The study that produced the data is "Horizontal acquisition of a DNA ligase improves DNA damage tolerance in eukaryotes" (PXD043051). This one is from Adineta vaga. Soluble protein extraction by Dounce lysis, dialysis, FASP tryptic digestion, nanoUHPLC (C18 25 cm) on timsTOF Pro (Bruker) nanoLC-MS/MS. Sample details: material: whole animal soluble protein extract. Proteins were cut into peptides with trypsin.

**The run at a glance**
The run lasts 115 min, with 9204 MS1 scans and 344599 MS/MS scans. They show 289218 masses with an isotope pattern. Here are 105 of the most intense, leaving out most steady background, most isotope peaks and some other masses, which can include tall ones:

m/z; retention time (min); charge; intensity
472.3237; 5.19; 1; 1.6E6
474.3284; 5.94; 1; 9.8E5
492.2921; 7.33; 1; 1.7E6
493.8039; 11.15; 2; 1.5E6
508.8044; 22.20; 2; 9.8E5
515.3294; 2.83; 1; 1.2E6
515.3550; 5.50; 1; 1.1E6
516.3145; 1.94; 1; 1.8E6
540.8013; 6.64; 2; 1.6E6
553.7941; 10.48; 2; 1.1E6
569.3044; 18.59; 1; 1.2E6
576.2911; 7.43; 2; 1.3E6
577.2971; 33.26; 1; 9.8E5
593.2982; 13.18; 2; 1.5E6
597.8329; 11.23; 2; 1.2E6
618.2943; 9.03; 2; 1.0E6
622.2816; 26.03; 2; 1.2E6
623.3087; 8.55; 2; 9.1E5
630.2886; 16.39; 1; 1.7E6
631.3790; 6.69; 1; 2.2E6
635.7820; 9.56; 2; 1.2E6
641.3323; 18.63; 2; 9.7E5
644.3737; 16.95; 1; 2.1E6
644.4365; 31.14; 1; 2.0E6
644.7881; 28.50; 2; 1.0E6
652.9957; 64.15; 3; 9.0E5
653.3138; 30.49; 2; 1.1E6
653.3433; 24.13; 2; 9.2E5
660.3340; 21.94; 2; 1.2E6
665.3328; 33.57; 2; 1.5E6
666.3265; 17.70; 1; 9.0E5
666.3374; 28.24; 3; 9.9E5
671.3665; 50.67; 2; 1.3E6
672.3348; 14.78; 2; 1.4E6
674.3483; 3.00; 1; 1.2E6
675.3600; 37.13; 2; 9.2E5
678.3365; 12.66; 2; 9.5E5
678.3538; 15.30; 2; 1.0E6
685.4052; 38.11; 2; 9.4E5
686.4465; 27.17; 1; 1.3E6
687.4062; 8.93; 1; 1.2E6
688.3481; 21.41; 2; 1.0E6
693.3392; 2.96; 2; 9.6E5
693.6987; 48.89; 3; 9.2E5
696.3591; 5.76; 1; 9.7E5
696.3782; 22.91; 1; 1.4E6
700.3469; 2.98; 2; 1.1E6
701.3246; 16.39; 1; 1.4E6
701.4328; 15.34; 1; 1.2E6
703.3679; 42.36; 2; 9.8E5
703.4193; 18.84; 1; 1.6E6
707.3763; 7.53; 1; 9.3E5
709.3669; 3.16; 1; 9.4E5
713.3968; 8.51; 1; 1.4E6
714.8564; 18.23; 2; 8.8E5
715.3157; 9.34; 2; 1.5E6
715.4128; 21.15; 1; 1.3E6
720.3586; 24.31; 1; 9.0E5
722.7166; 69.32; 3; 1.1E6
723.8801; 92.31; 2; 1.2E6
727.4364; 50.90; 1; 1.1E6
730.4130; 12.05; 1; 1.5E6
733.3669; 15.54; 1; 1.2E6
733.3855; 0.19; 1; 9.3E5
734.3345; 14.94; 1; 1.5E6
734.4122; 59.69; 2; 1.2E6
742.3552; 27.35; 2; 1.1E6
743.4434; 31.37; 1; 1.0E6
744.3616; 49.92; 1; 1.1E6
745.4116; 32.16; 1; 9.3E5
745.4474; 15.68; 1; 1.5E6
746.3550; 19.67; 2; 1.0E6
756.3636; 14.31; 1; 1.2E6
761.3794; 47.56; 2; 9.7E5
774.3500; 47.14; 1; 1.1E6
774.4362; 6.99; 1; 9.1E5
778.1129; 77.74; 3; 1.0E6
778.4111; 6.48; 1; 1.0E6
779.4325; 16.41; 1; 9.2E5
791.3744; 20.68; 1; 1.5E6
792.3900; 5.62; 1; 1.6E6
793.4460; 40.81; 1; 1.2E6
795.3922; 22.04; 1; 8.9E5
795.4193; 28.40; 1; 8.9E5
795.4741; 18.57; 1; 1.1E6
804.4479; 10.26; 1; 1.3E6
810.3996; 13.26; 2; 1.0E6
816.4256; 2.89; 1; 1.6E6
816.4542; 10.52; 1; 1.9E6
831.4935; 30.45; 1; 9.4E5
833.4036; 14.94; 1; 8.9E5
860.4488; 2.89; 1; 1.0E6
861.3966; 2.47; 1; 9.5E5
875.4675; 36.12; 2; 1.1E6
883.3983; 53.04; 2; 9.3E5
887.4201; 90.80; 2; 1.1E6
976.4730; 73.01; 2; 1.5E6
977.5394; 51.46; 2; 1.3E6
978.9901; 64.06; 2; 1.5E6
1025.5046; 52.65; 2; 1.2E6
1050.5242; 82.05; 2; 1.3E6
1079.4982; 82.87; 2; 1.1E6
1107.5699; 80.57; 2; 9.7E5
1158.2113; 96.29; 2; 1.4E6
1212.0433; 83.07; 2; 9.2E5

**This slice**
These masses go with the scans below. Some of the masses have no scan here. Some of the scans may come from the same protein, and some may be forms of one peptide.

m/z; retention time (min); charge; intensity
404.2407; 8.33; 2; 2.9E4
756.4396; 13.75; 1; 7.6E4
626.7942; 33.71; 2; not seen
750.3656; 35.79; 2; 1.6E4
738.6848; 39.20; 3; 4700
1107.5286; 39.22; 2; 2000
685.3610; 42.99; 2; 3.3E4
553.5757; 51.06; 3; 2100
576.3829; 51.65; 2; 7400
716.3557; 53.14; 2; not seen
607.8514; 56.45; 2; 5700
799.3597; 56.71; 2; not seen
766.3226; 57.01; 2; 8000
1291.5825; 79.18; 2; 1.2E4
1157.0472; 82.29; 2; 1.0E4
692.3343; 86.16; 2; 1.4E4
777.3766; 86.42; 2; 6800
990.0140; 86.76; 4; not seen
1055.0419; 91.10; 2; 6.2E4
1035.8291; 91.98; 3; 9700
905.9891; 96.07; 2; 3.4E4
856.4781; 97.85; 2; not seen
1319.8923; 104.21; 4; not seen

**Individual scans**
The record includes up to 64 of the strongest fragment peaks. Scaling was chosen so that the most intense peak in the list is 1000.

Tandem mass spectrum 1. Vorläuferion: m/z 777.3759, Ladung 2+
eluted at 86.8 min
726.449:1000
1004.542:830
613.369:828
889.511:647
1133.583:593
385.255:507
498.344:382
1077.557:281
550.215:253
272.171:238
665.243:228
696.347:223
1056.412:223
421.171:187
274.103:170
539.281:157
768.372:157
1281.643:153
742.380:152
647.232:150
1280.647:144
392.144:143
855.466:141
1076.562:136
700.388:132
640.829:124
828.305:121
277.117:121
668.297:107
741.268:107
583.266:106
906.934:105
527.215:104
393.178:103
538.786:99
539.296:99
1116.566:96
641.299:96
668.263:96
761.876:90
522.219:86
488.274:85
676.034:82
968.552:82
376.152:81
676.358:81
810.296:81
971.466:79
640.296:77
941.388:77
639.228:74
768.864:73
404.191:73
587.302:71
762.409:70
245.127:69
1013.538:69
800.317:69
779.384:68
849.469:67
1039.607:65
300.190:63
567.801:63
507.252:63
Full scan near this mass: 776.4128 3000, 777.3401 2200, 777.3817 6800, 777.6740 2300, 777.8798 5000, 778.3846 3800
Explained peaks: 272.171 = y(2) +PR | 385.255 = y(3) +L | 498.344 = y(4) +L | 613.369 = y(5) +D | 726.449 = y(6) +L | 889.511 = y(7) +Y | 1004.542 = y(8) +D | 1133.583 = y(9) +E | 1280.647 = y(10) +F | 640.829 = y(10)²⁺ | 274.103 = b(3) +SGE | 421.171 = b(4) +F | 550.215 = b(5) +E | 665.243 = b(6) +D | 828.305 = b(7) +Y | 941.388 = b(8) +L | 1056.412 = b(9) +D | 1116.566 = y(9)-NH3 | 696.347 = y(11)-H2O²⁺ | 647.232 = b(6)-H2O | 810.296 = b(7)-H2O | 393.178 = a(4) | 522.219 = a(5) | 768.372 = precursor-H2O²⁺ | 768.864 = precursor-NH3²⁺ | 277.117 = internal-EF | 392.144 = internal-FED | 1281.643 = y(10)+i
Likeliest peptide: SGEFEDYLDLLPR 99%
Protein: TOG domain-containing protein (EDS130_LOCUS13584, A0A814F5J8, Adineta ricciae)

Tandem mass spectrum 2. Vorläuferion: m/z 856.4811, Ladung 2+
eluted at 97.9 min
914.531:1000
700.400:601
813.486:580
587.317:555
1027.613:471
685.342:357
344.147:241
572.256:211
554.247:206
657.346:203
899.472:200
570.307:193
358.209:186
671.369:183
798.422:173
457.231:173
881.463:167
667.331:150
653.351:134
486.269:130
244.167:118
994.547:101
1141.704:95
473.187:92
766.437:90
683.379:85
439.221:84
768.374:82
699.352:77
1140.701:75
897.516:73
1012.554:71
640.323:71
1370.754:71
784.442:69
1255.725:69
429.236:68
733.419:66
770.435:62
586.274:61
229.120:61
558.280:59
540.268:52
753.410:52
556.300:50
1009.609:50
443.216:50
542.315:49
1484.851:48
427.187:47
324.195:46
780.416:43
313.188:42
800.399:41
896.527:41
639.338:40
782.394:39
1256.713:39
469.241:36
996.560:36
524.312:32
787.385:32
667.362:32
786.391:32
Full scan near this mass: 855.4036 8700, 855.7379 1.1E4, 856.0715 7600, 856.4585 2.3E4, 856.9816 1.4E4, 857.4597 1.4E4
Explained peaks: 244.167 = y(2) +PK | 358.209 = y(3) +N | 486.269 = y(4) +Q | 587.317 = y(5) +T | 700.400 = y(6) +L | 813.486 = y(7) +L | 914.531 = y(8) +T | 1027.613 = y(9) +L | 1140.701 = y(10) +L | 1255.725 = y(11) +D | 1370.754 = y(12) +D | 229.120 = b(2) +EV | 457.231 = b(4) +LD | 572.256 = b(5) +D | 685.342 = b(6) +L | 798.422 = b(7) +L | 899.472 = b(8) +T | 1012.554 = b(9) +L | 469.241 = y(4)-NH3 | 683.379 = y(6)-NH3 | 896.527 = y(8)-H2O | 897.516 = y(8)-NH3 | 1009.609 = y(9)-H2O | 733.419 = y(13)-H2O²⁺ | 324.195 = b(3)-H2O | 439.221 = b(4)-H2O | 554.247 = b(5)-H2O | 667.331 = b(6)-H2O | 780.416 = b(7)-H2O | 881.463 = b(8)-H2O | 994.547 = b(9)-H2O | 429.236 = a(4) | 657.346 = a(6) | 770.435 = a(7) | 344.147 = internal-LDD | 443.216 = internal-VLDD | 1141.704 = y(10)+i
Likeliest peptide: EVLDDLLTLLTQNPK 45% / EVLDDLLTILTQNPK 45% / EVLDDLITILTQNPK 10%
I/L variants: identical fragment masses.
Protein: TOG domain-containing protein (EDS130_LOCUS13584, A0A814F5J8, Adineta ricciae)

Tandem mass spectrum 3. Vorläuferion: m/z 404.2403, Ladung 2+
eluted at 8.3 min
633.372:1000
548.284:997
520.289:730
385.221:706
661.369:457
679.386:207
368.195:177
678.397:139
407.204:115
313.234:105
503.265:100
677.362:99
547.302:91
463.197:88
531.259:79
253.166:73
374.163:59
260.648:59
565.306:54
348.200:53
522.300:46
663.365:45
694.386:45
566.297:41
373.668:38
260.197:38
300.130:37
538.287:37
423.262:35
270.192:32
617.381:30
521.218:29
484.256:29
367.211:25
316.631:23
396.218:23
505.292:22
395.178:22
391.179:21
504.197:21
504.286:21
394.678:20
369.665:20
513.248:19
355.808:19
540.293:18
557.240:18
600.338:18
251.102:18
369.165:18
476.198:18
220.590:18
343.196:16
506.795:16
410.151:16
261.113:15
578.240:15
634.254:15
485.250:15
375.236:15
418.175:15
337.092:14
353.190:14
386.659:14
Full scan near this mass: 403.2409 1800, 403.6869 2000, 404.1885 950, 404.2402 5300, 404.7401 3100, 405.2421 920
Explained peaks: -
Likeliest peptide: not identified

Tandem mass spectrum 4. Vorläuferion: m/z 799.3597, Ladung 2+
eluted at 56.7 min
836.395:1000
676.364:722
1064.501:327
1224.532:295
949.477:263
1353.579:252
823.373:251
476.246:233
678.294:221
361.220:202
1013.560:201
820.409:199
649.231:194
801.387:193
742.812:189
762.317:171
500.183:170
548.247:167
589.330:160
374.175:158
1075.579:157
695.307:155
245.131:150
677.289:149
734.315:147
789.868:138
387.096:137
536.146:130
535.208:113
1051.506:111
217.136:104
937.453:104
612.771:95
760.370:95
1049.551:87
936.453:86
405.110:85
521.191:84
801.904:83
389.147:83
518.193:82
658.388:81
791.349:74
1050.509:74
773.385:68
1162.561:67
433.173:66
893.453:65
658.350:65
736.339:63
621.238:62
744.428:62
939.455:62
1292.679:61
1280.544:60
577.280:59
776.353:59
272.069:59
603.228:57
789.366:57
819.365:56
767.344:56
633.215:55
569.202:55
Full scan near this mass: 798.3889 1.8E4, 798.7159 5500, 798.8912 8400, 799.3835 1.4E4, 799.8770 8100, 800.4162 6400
Explained peaks: 361.220 = y(3) +SVR | 476.246 = y(4) +D | 589.330 = y(5) +L | 676.364 = y(6) +S | 836.395 = y(7) +C(cam) | 949.477 = y(8) +L | 1064.501 = y(9) +D | 1224.532 = y(10) +C(cam) | 612.771 = y(10)²⁺ | 1353.579 = y(11) +E | 677.289 = y(11)²⁺ | 742.812 = y(12)²⁺ +M | 245.131 = b(2) +LM | 374.175 = b(3) +E | 649.231 = b(5) +C(cam)D | 762.317 = b(6) +L | 658.350 = y(6)-H2O | 819.365 = y(7)-NH3 | 217.136 = a(2) | 621.238 = a(5) | 734.315 = a(6) | 387.096 = internal-EC(cam)D-H2O | 389.147 = internal-C(cam)DL | 405.110 = internal-EC(cam)D | 518.193 = internal-EC(cam)DL | 536.146 = internal-MEC(cam)D
Likeliest peptide: LMEC(cam)DLC(cam)SLDSVR 99%
Protein: EGF-like domain-containing protein (XAT740_LOCUS12031, A0A814F4G3, Adineta ricciae)
Probable co-eluting peptide: AMETLNIQFGSNDR, charge 2, m/z 798.38; its peaks: 433.173 = b(4) | 695.307 = y(6) | 773.385 = b(7) | 823.373 = y(7) | 936.453 = y(8)

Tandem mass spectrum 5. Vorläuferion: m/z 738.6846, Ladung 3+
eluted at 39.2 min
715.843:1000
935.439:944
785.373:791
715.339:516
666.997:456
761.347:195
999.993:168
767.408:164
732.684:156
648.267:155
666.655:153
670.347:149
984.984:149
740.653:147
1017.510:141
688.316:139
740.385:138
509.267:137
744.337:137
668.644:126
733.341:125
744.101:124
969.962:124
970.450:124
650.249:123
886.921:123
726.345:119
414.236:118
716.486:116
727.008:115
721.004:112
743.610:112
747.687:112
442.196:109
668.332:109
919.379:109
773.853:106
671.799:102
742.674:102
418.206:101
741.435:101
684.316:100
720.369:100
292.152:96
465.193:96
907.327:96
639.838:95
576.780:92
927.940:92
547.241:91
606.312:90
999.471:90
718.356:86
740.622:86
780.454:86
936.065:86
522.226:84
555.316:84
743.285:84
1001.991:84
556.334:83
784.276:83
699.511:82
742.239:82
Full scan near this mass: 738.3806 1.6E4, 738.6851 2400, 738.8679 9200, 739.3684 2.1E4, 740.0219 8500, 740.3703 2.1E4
Explained peaks: 648.267 = y(5) | 761.347 = y(6) +L | 1017.510 = y(8) +QK | 715.339 = y(11)²⁺ +PEW | 886.921 = y(14)²⁺ +IDD | 935.439 = y(15)²⁺ +P | 999.471 = y(16)²⁺ +K | 555.316 = b(5) | 670.347 = b(6) +D | 785.373 = b(7) +D | 969.962 = b(16)²⁺ | 744.337 = y(6)-NH3 | 718.356 = b(12)-H2O²⁺ | 732.684 = precursor-H2O³⁺
Likeliest peptide: SEKPIDDPEWQKLPC(cam)DEK 99%
Protein: TOG domain-containing protein (EDS130_LOCUS13584, A0A814F5J8, Adineta ricciae)

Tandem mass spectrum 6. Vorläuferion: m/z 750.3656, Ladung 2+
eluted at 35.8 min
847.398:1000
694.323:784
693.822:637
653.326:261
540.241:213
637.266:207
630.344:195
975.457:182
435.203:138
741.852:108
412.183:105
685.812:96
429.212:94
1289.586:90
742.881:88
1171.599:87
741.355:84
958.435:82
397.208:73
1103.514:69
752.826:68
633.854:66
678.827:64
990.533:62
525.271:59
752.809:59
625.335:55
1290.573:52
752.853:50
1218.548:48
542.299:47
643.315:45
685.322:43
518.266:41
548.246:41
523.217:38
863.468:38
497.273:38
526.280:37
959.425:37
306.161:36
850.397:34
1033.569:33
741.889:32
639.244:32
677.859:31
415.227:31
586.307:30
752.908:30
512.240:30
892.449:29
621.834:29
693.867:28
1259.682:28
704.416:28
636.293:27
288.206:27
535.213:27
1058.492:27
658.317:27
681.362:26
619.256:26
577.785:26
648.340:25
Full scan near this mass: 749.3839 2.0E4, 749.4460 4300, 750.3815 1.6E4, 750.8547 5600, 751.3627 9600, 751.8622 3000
Explained peaks: 306.161 = y(2) +MR | 435.203 = y(3) +E | 637.266 = y(5) +SD | 847.398 = y(7) +PI | 975.457 = y(8) +Q | 1103.514 = y(9) +Q | 1218.548 = y(10) +D | 1289.586 = y(11) +A | 693.822 = y(12)²⁺ +P | 397.208 = b(4) | 525.271 = b(5) +Q | 653.326 = b(6) +Q | 863.468 = b(8) +PI | 619.256 = y(5)-H2O | 958.435 = y(8)-NH3 | 636.293 = b(6)-NH3 | 497.273 = a(5) | 625.335 = a(6) | 741.355 = precursor-H2O²⁺ | 741.852 = precursor-NH3²⁺ | 412.183 = internal-PADQ | 540.241 = internal-PADQQ | 694.323 = y(12)²⁺+i
Likeliest peptide: IPADQQPISDEMR 99%
Protein: a variant or close relative of TOG domain-containing protein (EDS130_LOCUS13584, A0A814F5J8, Adineta ricciae)

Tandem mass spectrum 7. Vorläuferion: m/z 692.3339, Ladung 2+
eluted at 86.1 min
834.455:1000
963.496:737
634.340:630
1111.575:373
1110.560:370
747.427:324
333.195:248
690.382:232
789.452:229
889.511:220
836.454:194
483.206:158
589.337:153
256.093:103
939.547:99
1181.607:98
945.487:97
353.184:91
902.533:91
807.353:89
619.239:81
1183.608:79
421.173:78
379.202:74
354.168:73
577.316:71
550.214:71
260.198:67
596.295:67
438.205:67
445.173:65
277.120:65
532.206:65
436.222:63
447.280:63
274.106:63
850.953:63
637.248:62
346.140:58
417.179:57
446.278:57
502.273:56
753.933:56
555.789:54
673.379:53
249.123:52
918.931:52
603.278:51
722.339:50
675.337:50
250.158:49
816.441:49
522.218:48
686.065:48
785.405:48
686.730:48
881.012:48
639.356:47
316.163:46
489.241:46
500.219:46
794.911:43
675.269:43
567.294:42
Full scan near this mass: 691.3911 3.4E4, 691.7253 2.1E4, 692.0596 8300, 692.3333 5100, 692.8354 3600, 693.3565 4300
Explained peaks: 333.195 = y(2) +WK | 446.278 = y(3) +L | 577.316 = y(4) +M | 634.340 = y(5) +G | 747.427 = y(6) +L | 834.455 = y(7) +S | 963.496 = y(8) +E | 1110.560 = y(9) +F | 555.789 = y(9)²⁺ | 1181.607 = y(10) +A | 274.106 = b(3) +DSA | 421.173 = b(4) +F | 550.214 = b(5) +E | 637.248 = b(6) +S | 807.353 = b(8) +LG | 316.163 = y(2)-NH3 | 816.441 = y(7)-H2O | 945.487 = y(8)-H2O | 256.093 = b(3)-H2O | 532.206 = b(5)-H2O | 619.239 = b(6)-H2O | 522.218 = a(5) | 249.123 = internal-FE-CO | 277.120 = internal-FE
Likeliest peptide: DSAFESLGMLWK 99%
Protein: TOG domain-containing protein (EDS130_LOCUS13584, A0A814F5J8, Adineta ricciae)

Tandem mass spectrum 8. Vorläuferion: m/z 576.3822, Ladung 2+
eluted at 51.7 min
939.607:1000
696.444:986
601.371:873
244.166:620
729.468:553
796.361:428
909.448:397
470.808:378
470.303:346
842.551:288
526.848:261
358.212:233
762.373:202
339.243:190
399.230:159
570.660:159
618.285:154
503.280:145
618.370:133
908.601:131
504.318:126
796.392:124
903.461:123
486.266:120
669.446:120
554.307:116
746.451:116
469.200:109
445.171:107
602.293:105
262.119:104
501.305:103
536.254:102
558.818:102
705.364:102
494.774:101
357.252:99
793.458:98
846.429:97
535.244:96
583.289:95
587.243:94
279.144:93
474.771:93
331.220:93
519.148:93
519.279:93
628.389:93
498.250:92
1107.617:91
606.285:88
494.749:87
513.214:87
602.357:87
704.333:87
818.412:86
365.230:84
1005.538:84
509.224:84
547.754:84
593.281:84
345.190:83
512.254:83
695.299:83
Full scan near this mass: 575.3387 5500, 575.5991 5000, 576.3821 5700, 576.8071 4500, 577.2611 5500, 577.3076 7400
Explained peaks: 244.166 = y(2) +PK | 357.252 = y(3) +L | 504.318 = y(4) +F | 601.371 = y(5) +P | 729.468 = y(6) +K | 842.551 = y(7) +I | 939.607 = y(8) +P | 470.303 = y(8)²⁺ | 526.848 = y(9)²⁺ +L | 908.601 = b(8) | 358.212 = internal-PFL | 696.444 = internal-PIKPFL | 470.808 = y(8)²⁺+i
Likeliest peptide: VLPIKPFLPK 99%
Protein: TOG domain-containing protein (EDS130_LOCUS13584, A0A814F5J8, Adineta ricciae)

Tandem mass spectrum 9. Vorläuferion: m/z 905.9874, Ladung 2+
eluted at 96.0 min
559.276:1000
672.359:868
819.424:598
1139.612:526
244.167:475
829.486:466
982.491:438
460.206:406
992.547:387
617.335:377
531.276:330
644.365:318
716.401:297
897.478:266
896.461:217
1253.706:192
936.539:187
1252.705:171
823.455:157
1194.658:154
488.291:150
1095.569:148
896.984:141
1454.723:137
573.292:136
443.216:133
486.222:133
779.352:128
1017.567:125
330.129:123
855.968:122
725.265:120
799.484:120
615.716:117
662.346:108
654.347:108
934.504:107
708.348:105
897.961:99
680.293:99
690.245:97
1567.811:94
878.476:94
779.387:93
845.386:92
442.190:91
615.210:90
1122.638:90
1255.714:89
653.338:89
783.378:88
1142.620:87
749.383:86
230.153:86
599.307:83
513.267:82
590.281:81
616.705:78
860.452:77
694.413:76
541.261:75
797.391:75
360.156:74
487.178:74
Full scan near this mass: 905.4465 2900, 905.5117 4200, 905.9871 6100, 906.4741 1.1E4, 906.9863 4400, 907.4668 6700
Explained peaks: 244.167 = y(2) +PK | 488.291 = y(4) +MI | 230.153 = b(2) +TK | 460.206 = b(4) +DD | 573.292 = b(5) +L | 662.346 = b(11)²⁺ | 1454.723 = b(12) +M | 1567.811 = b(13) +I | 442.190 = b(4)-H2O | 653.338 = b(11)-H2O²⁺ | 896.984 = precursor-H2O²⁺ | 897.478 = precursor-NH3²⁺
Likeliest peptide: TKDDLLFYLVDMIPK 75% / TKDDLLFYVLDMIPK 15%
The order of two neighbouring residues is in doubt.
Protein: Signal recognition particle 19 kDa protein (BJG266_LOCUS41812, A0A816DR66, Adineta steineri), if the peptide is right

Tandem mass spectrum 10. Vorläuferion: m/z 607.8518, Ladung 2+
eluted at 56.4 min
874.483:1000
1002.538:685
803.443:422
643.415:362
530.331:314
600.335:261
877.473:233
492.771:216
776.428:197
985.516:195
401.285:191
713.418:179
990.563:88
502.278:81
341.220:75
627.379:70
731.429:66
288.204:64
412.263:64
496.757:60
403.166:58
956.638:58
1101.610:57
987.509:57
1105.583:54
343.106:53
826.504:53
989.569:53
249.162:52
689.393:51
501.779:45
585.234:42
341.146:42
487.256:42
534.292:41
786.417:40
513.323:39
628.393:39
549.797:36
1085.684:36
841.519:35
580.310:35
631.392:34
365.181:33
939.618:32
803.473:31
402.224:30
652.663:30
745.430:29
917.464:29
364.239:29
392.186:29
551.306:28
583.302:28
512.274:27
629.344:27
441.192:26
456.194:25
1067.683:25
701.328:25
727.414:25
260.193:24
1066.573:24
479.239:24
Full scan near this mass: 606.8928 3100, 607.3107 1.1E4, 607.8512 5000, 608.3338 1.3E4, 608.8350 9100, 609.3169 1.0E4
Explained peaks: 288.204 = y(2) +LR | 401.285 = y(3) +L | 530.331 = y(4) +E | 643.415 = y(5) +L | 803.443 = y(6) +C(cam) | 402.224 = y(6)²⁺ | 874.483 = y(7) +A | 1002.538 = y(8) +Q | 501.779 = y(8)²⁺ | 1101.610 = y(9) +V | 551.306 = y(9)²⁺ | 341.220 = b(3) +IVQ | 412.263 = b(4) +A | 786.417 = y(6)-NH3 | 985.516 = y(8)-NH3 | 492.771 = y(8)-H2O²⁺ | 403.166 = internal-C(cam)LE
Likeliest peptide: IVQAC(cam)LELLR 80% / IVQAC(cam)LEILR 15%
I/L variants: identical fragment masses.
Protein: TOG domain-containing protein (EDS130_LOCUS13584, A0A814F5J8, Adineta ricciae)

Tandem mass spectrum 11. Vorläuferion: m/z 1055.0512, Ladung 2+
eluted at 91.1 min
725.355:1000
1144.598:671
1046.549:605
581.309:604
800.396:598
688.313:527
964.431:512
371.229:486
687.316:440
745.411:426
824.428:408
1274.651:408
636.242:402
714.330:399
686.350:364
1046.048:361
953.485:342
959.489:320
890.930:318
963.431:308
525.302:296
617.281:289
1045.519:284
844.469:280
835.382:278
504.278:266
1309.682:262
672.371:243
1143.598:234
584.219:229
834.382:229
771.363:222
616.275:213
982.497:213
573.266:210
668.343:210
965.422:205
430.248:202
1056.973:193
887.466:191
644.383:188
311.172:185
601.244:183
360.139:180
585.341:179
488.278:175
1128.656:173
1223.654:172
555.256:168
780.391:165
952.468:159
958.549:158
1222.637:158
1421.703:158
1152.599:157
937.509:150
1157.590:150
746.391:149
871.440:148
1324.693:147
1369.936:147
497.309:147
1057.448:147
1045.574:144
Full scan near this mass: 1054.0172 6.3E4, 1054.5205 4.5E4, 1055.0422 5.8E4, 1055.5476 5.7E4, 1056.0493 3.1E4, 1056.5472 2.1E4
Explained peaks: 780.391 = y(7) | 952.468 = y(9) +AT | 1309.682 = y(12) +PFL | 573.266 = b(5) | 686.350 = b(6) +I | 800.396 = b(7) +N | 1157.590 = b(10) +PFL | 555.256 = b(5)-H2O | 668.343 = b(6)-H2O | 1046.048 = precursor-H2O²⁺ | 1046.549 = precursor-H2O²⁺+i
Likeliest peptide: FPNVDINPFLATTADAFQK 75% / none of these 25%
Protein: TOG domain-containing protein (EDS130_LOCUS13584, A0A814F5J8, Adineta ricciae), if the peptide is right

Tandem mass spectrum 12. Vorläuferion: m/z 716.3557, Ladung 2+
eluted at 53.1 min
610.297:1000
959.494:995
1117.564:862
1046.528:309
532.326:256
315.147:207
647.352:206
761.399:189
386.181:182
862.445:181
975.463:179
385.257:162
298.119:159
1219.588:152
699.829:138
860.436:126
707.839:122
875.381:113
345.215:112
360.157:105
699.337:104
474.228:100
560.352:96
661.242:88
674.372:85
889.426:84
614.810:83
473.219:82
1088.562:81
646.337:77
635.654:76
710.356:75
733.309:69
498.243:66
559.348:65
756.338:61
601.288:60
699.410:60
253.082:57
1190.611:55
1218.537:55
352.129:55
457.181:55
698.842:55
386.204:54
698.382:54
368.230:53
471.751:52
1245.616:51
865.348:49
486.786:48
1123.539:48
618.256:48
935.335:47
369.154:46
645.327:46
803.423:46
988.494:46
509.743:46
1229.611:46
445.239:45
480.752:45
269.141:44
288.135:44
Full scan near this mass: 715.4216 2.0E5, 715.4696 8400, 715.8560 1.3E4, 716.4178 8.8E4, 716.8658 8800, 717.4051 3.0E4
Explained peaks: 385.257 = y(3) +PLR | 532.326 = y(4) +F | 647.352 = y(5) +D | 761.399 = y(6) +N | 862.445 = y(7) +T | 959.494 = y(8) +P | 1046.528 = y(9) +S | 1117.564 = y(10) +A | 1245.616 = y(11) +Q | 315.147 = b(2) +WQ | 386.181 = b(3) +A | 473.219 = b(4) +S | 368.230 = y(3)-NH3 | 614.810 = y(11)-NH3²⁺ | 298.119 = b(2)-NH3 | 369.154 = b(3)-NH3 | 707.839 = precursor-NH3²⁺ | 360.157 = internal-DFP
Likeliest peptide: WQASPTNDFPLR 99%
Protein: TOG domain-containing protein (EDS130_LOCUS13584, A0A814F5J8, Adineta ricciae)

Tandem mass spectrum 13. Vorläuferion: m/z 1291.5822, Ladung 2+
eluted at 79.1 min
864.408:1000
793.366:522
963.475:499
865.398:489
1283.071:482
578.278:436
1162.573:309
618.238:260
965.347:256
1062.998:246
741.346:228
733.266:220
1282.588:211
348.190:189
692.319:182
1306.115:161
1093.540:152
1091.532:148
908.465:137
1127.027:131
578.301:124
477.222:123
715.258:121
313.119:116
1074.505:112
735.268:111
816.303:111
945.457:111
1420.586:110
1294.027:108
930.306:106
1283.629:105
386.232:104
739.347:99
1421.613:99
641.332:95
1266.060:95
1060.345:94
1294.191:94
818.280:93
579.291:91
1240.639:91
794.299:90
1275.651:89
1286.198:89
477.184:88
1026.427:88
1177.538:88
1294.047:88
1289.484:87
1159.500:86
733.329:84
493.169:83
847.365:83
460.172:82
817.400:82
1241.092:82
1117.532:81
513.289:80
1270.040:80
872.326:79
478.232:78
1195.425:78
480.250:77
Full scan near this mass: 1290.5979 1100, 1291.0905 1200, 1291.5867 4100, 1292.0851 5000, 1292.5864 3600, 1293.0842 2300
Explained peaks: 348.190 = y(3) +NSK | 477.222 = y(4) +E | 578.278 = y(5) +T | 692.319 = y(6) +N | 793.366 = y(7) +T | 864.408 = y(8) +A | 963.475 = y(9) +V | 1091.532 = y(10) +Q | 1162.573 = y(11) +A | 1275.651 = y(12) +L | 460.172 = b(4) | 618.238 = b(6) +AS | 733.266 = b(7) +D | 965.347 = b(9) +TM | 1420.586 = b(13) | 847.365 = y(8)-NH3 | 945.457 = y(9)-H2O | 1074.505 = y(10)-NH3 | 1117.532 = y(21)-H2O²⁺ | 313.119 = b(3)-H2O | 715.258 = b(7)-H2O | 816.303 = b(8)-H2O | 1289.484 = b(12)-H2O | 1282.588 = precursor-H2O²⁺ | 1283.071 = precursor-NH3²⁺
Likeliest peptide: NDTEASDTMNDILAQVATNTENSK 99%
Protein: AP-1 complex subunit gamma (EDS130_LOCUS18421, A0A814QUS5, Adineta ricciae)

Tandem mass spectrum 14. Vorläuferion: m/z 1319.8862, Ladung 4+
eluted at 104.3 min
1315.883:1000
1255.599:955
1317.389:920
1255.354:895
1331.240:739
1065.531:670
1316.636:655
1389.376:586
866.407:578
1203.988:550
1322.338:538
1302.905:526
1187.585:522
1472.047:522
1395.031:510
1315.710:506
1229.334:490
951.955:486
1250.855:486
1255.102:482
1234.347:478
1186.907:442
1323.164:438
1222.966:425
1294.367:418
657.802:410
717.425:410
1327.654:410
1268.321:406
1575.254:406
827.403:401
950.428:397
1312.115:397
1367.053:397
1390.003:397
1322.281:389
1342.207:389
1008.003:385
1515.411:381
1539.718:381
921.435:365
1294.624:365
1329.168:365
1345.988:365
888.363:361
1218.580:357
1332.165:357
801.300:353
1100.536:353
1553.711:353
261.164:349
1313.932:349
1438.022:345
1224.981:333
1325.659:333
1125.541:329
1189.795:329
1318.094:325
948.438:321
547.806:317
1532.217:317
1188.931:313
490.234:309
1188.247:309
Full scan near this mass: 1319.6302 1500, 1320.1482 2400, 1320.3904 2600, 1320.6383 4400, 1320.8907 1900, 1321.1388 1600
Explained peaks: -
Likeliest peptide: unknown

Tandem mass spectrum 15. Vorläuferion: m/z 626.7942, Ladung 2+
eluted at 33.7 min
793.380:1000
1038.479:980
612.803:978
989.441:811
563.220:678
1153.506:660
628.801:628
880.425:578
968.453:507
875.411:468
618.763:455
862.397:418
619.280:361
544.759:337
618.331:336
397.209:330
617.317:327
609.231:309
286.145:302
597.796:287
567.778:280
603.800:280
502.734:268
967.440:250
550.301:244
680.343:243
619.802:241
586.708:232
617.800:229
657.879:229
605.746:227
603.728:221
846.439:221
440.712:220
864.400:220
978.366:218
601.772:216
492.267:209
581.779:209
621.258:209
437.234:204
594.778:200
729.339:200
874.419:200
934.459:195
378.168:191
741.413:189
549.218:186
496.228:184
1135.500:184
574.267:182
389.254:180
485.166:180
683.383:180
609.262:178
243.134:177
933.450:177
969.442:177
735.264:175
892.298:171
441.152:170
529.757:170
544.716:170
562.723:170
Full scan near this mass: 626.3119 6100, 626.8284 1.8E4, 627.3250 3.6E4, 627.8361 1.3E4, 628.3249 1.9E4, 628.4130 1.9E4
Explained peaks: 550.301 = y(4) | 793.380 = y(6) +NE | 880.425 = y(7) +S | 440.712 = y(7)²⁺ | 967.440 = y(8) +S | 1038.479 = y(9) +A | 1153.506 = y(10) +D | 286.145 = b(3) +VDA | 862.397 = y(7)-H2O | 1135.500 = y(10)-H2O | 617.800 = precursor-H2O²⁺
Likeliest peptide: VDASSNEDFIR 85% / none of these 15%
Protein: TOG domain-containing protein (EDS130_LOCUS13584, A0A814F5J8, Adineta ricciae)

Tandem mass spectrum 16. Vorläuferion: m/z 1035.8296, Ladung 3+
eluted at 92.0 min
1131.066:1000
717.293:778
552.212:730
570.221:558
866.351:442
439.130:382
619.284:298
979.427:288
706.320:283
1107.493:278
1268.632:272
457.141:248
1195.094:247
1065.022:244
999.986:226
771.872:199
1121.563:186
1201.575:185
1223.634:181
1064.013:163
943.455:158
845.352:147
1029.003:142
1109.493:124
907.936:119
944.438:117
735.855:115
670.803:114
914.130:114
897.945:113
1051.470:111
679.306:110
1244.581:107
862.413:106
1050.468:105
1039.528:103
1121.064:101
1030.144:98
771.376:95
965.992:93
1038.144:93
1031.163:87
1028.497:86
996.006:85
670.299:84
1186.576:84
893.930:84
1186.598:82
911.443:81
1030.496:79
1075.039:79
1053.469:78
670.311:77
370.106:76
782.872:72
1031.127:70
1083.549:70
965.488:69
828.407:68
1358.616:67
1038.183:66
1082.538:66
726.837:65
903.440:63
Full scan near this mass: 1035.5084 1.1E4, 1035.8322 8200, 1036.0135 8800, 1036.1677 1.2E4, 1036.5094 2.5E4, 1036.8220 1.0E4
Explained peaks: 619.284 = y(5) | 706.320 = y(6) +S | 866.351 = y(7) +C(cam) | 979.427 = y(8) +I | 1050.468 = y(9) +A | 1107.493 = y(10) +G | 782.872 = y(14)²⁺ | 903.440 = y(17)²⁺ +GLA | 679.306 = b(12)²⁺ | 735.855 = b(13)²⁺ +L | 771.376 = b(14)²⁺ +A | 907.936 = b(16)²⁺ +LC(cam) | 943.455 = b(17)²⁺ +A | 999.986 = b(18)²⁺ +L | 1028.497 = b(19)²⁺ +G | 1064.013 = b(20)²⁺ +A | 670.299 = b(12)-H2O²⁺ | 670.803 = b(12)-NH3²⁺ | 726.837 = b(13)-H2O²⁺ | 1030.144 = precursor-NH3³⁺ | 1029.003 = b(19)²⁺+i | 1051.470 = y(9)+i
Likeliest peptide: NDLNHSNQYITGLALC(cam)ALGAIC(cam)SPEMSR 90%
Protein: AP-1 complex subunit gamma (EDS130_LOCUS18421, A0A814QUS5, Adineta ricciae)

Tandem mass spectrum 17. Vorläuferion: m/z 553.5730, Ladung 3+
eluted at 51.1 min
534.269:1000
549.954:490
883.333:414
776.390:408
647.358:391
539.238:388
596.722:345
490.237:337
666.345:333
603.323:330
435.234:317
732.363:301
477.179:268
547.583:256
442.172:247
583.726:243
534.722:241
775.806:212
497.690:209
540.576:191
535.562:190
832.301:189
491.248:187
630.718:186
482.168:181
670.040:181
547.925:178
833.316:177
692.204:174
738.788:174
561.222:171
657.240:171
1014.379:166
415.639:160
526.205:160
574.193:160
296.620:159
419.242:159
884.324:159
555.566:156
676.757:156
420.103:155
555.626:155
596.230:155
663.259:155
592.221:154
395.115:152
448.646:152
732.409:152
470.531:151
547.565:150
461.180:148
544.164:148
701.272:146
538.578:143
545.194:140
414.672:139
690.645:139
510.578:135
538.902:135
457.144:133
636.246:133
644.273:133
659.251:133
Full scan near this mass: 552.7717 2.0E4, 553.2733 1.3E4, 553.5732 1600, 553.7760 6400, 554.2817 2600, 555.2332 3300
Explained peaks: -
Likeliest peptide: unassigned

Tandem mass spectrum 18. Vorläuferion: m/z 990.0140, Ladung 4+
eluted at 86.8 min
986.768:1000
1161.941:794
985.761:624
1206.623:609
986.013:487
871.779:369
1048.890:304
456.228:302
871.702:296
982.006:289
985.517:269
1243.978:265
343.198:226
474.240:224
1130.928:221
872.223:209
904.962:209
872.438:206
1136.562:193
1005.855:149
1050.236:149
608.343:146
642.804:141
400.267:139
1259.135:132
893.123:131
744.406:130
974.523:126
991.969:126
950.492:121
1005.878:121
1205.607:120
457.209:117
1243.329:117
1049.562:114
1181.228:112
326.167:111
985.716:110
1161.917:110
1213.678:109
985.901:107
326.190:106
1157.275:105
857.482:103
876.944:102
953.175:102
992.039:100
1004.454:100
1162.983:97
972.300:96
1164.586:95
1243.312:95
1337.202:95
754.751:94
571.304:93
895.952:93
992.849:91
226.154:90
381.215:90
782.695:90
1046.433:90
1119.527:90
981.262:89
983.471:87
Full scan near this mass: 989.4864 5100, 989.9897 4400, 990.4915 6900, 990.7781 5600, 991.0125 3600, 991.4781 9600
Explained peaks: 400.267 = y(3) +KPR | 744.406 = y(7) | 857.482 = y(8) +L | 1213.678 = y(11) +KLD | 1337.202 = y(23)²⁺ | 1161.941 = y(30)³⁺ | 1205.607 = y(31)³⁺ +M | 1243.312 = y(32)³⁺ +L | 343.198 = b(3) +QTL | 474.240 = b(4) +M | 326.167 = b(3)-NH3 | 456.228 = b(4)-H2O | 457.209 = b(4)-NH3 | 985.517 = precursor-H2O⁴⁺ | 985.761 = precursor-NH3⁴⁺ | 986.013 = precursor-NH3⁴⁺+i
Likeliest peptide: QTLMPMIQNVKPIQMQELQTEFDKLDLTGADKPR 60% / none of these 40%
Protein: a variant or close relative of TOG domain-containing protein (EDS130_LOCUS13584, A0A814F5J8, Adineta ricciae), if the peptide is right

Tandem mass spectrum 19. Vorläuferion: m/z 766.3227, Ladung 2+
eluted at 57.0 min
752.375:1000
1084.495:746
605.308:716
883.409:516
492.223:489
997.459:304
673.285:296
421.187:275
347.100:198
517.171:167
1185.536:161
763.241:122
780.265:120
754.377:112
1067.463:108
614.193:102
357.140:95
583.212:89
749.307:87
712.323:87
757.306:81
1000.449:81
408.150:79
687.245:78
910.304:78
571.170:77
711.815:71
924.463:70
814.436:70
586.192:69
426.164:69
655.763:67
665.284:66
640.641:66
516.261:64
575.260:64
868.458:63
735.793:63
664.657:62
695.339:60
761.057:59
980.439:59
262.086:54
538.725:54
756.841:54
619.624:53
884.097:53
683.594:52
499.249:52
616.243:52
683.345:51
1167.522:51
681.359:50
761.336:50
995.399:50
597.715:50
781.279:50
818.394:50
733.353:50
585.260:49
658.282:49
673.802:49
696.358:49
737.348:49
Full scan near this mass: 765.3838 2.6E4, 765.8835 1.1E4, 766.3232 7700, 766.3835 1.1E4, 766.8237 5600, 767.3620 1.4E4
Explained peaks: 421.187 = y(3) +MDR | 492.223 = y(4) +A | 605.308 = y(5) +L | 752.375 = y(6) +F | 883.409 = y(7) +M | 997.459 = y(8) +N | 1084.495 = y(9) +S | 1185.536 = y(10) +T | 673.285 = y(11)²⁺ +C(cam) | 347.100 = b(3) +ADC(cam) | 780.265 = b(7) | 980.439 = y(8)-NH3 | 1067.463 = y(9)-NH3 | 1167.522 = y(10)-H2O | 517.171 = b(5)-H2O | 763.241 = b(7)-NH3 | 910.304 = b(8)-NH3 | 262.086 = internal-C(cam)T
Likeliest peptide: ADC(cam)TSNMFLAMDR 99%
Protein: AP-1 complex subunit gamma (EDS130_LOCUS18421, A0A814QUS5, Adineta ricciae)

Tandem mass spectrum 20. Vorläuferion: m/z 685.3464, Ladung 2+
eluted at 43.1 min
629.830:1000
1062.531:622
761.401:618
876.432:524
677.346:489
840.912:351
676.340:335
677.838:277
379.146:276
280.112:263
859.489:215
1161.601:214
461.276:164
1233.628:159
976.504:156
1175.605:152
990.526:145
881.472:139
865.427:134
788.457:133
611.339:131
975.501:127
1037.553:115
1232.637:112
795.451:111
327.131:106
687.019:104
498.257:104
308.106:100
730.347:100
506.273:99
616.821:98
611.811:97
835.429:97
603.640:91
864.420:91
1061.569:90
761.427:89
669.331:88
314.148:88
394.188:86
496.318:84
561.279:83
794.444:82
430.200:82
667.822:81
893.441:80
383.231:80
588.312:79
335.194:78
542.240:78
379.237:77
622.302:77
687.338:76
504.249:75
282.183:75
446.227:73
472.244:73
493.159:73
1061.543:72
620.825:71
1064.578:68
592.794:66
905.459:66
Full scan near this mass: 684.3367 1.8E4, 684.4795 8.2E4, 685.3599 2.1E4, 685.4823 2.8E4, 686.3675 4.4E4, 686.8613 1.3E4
Explained peaks: 788.457 = y(7) | 859.489 = y(8) +A | 990.526 = y(9) +M | 1061.569 = y(10) +A | 308.106 = b(2) +C(cam)F | 379.146 = b(3) +A | 335.194 = y(6)-H2O²⁺ | 280.112 = a(2)
Likeliest peptide: C(cam)FAMATQTTLPK via the M+1 peak 55% / none of these 45%
Protein: TOG domain-containing protein (EDS130_LOCUS13584, A0A814F5J8, Adineta ricciae), if the peptide is right

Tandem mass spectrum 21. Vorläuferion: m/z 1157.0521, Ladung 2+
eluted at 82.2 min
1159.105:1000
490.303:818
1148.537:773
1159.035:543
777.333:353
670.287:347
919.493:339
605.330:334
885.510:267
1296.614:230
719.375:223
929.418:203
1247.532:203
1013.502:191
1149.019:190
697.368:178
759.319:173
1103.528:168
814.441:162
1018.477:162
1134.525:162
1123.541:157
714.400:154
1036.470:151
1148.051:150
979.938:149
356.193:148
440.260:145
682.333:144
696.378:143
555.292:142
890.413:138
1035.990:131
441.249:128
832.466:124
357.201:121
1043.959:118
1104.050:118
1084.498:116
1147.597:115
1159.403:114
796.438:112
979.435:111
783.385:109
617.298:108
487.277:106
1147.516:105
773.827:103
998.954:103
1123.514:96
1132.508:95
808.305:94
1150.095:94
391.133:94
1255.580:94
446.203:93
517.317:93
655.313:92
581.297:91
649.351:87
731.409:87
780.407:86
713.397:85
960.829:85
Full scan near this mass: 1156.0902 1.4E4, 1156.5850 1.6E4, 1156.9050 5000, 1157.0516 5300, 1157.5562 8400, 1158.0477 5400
Explained peaks: 490.303 = y(4) | 605.330 = y(5) +D | 719.375 = y(6) +N | 832.466 = y(7) +I | 919.493 = y(8) +S | 1043.959 = y(17)²⁺ | 617.298 = b(5) | 777.333 = b(6) +C(cam) | 890.413 = b(7) +L | 1018.477 = b(8) +Q | 1132.508 = b(9) +N | 1247.532 = b(10) +D | 814.441 = y(7)-H2O | 759.319 = b(6)-H2O | 1148.051 = precursor-H2O²⁺ | 1148.537 = precursor-NH3²⁺ | 356.193 = internal-LQN
Likeliest peptide: LLTEC(cam)C(cam)LQNDFSINDPFVK 99%
Protein: TOG domain-containing protein (EDS130_LOCUS13584, A0A814F5J8, Adineta ricciae)

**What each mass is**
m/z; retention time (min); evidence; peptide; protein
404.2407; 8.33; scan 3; unlabelled; -
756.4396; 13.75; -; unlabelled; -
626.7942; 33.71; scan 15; VDASSNEDFIR; TOG domain-containing protein (A0A814F5J8)
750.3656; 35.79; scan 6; IPADQQPISDEMR; a variant or close relative of TOG domain-containing protein (A0A814F5J8)
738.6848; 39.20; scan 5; SEKPIDDPEWQKLPC(cam)DEK; TOG domain-containing protein (A0A814F5J8)
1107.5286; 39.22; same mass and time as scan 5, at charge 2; SEKPIDDPEWQKLPC(cam)DEK; TOG domain-containing protein (A0A814F5J8)
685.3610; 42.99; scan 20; C(cam)FAMATQTTLPK via the M+1 peak (uncertain); TOG domain-containing protein (A0A814F5J8), if the peptide is right
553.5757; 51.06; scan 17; unlabelled; -
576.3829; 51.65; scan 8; VLPIKPFLPK; TOG domain-containing protein (A0A814F5J8)
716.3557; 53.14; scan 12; WQASPTNDFPLR; TOG domain-containing protein (A0A814F5J8)
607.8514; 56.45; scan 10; IVQAC(cam)LELLR (I or L uncertain); TOG domain-containing protein (A0A814F5J8)
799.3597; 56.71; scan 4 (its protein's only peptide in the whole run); LMEC(cam)DLC(cam)SLDSVR; EGF-like domain-containing protein (A0A814F4G3) (rests on one peptide)
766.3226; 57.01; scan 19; ADC(cam)TSNMFLAMDR; AP-1 complex subunit gamma (A0A814QUS5)
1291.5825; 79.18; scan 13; NDTEASDTMNDILAQVATNTENSK; AP-1 complex subunit gamma (A0A814QUS5)
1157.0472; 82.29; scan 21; LLTEC(cam)C(cam)LQNDFSINDPFVK; TOG domain-containing protein (A0A814F5J8)
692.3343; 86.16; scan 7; DSAFESLGMLWK; TOG domain-containing protein (A0A814F5J8)
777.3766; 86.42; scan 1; SGEFEDYLDLLPR; TOG domain-containing protein (A0A814F5J8)
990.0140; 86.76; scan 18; QTLMPMIQNVKPIQMQELQTEFDKLDLTGADKPR (uncertain); a variant or close relative of TOG domain-containing protein (A0A814F5J8), if the peptide is right
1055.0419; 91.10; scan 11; FPNVDINPFLATTADAFQK (uncertain); TOG domain-containing protein (A0A814F5J8), if the peptide is right
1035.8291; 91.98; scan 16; NDLNHSNQYITGLALC(cam)ALGAIC(cam)SPEMSR; AP-1 complex subunit gamma (A0A814QUS5)
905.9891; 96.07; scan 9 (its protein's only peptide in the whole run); TKDDLLFYLVDMIPK (uncertain); Signal recognition particle 19 kDa protein (A0A816DR66), if the peptide is right (rests on one peptide)
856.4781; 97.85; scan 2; EVLDDLLTLLTQNPK (I or L uncertain); TOG domain-containing protein (A0A814F5J8)
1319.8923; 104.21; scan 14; unlabelled; -

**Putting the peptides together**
- Scans 1, 2, 5, 6, 7, 8, 10, 12, 15 and 21: 10 peptides of TOG domain-containing protein (EDS130_LOCUS13584, A0A814F5J8, Adineta ricciae) or of its close relatives. Scans 11, 18 and 20 may belong here too.
- Scans 13, 16 and 19: 3 peptides of AP-1 complex subunit gamma (EDS130_LOCUS18421, A0A814QUS5, Adineta ricciae). These scans cover residues 117-144, 267-290 and 406-418 of its 775 residues.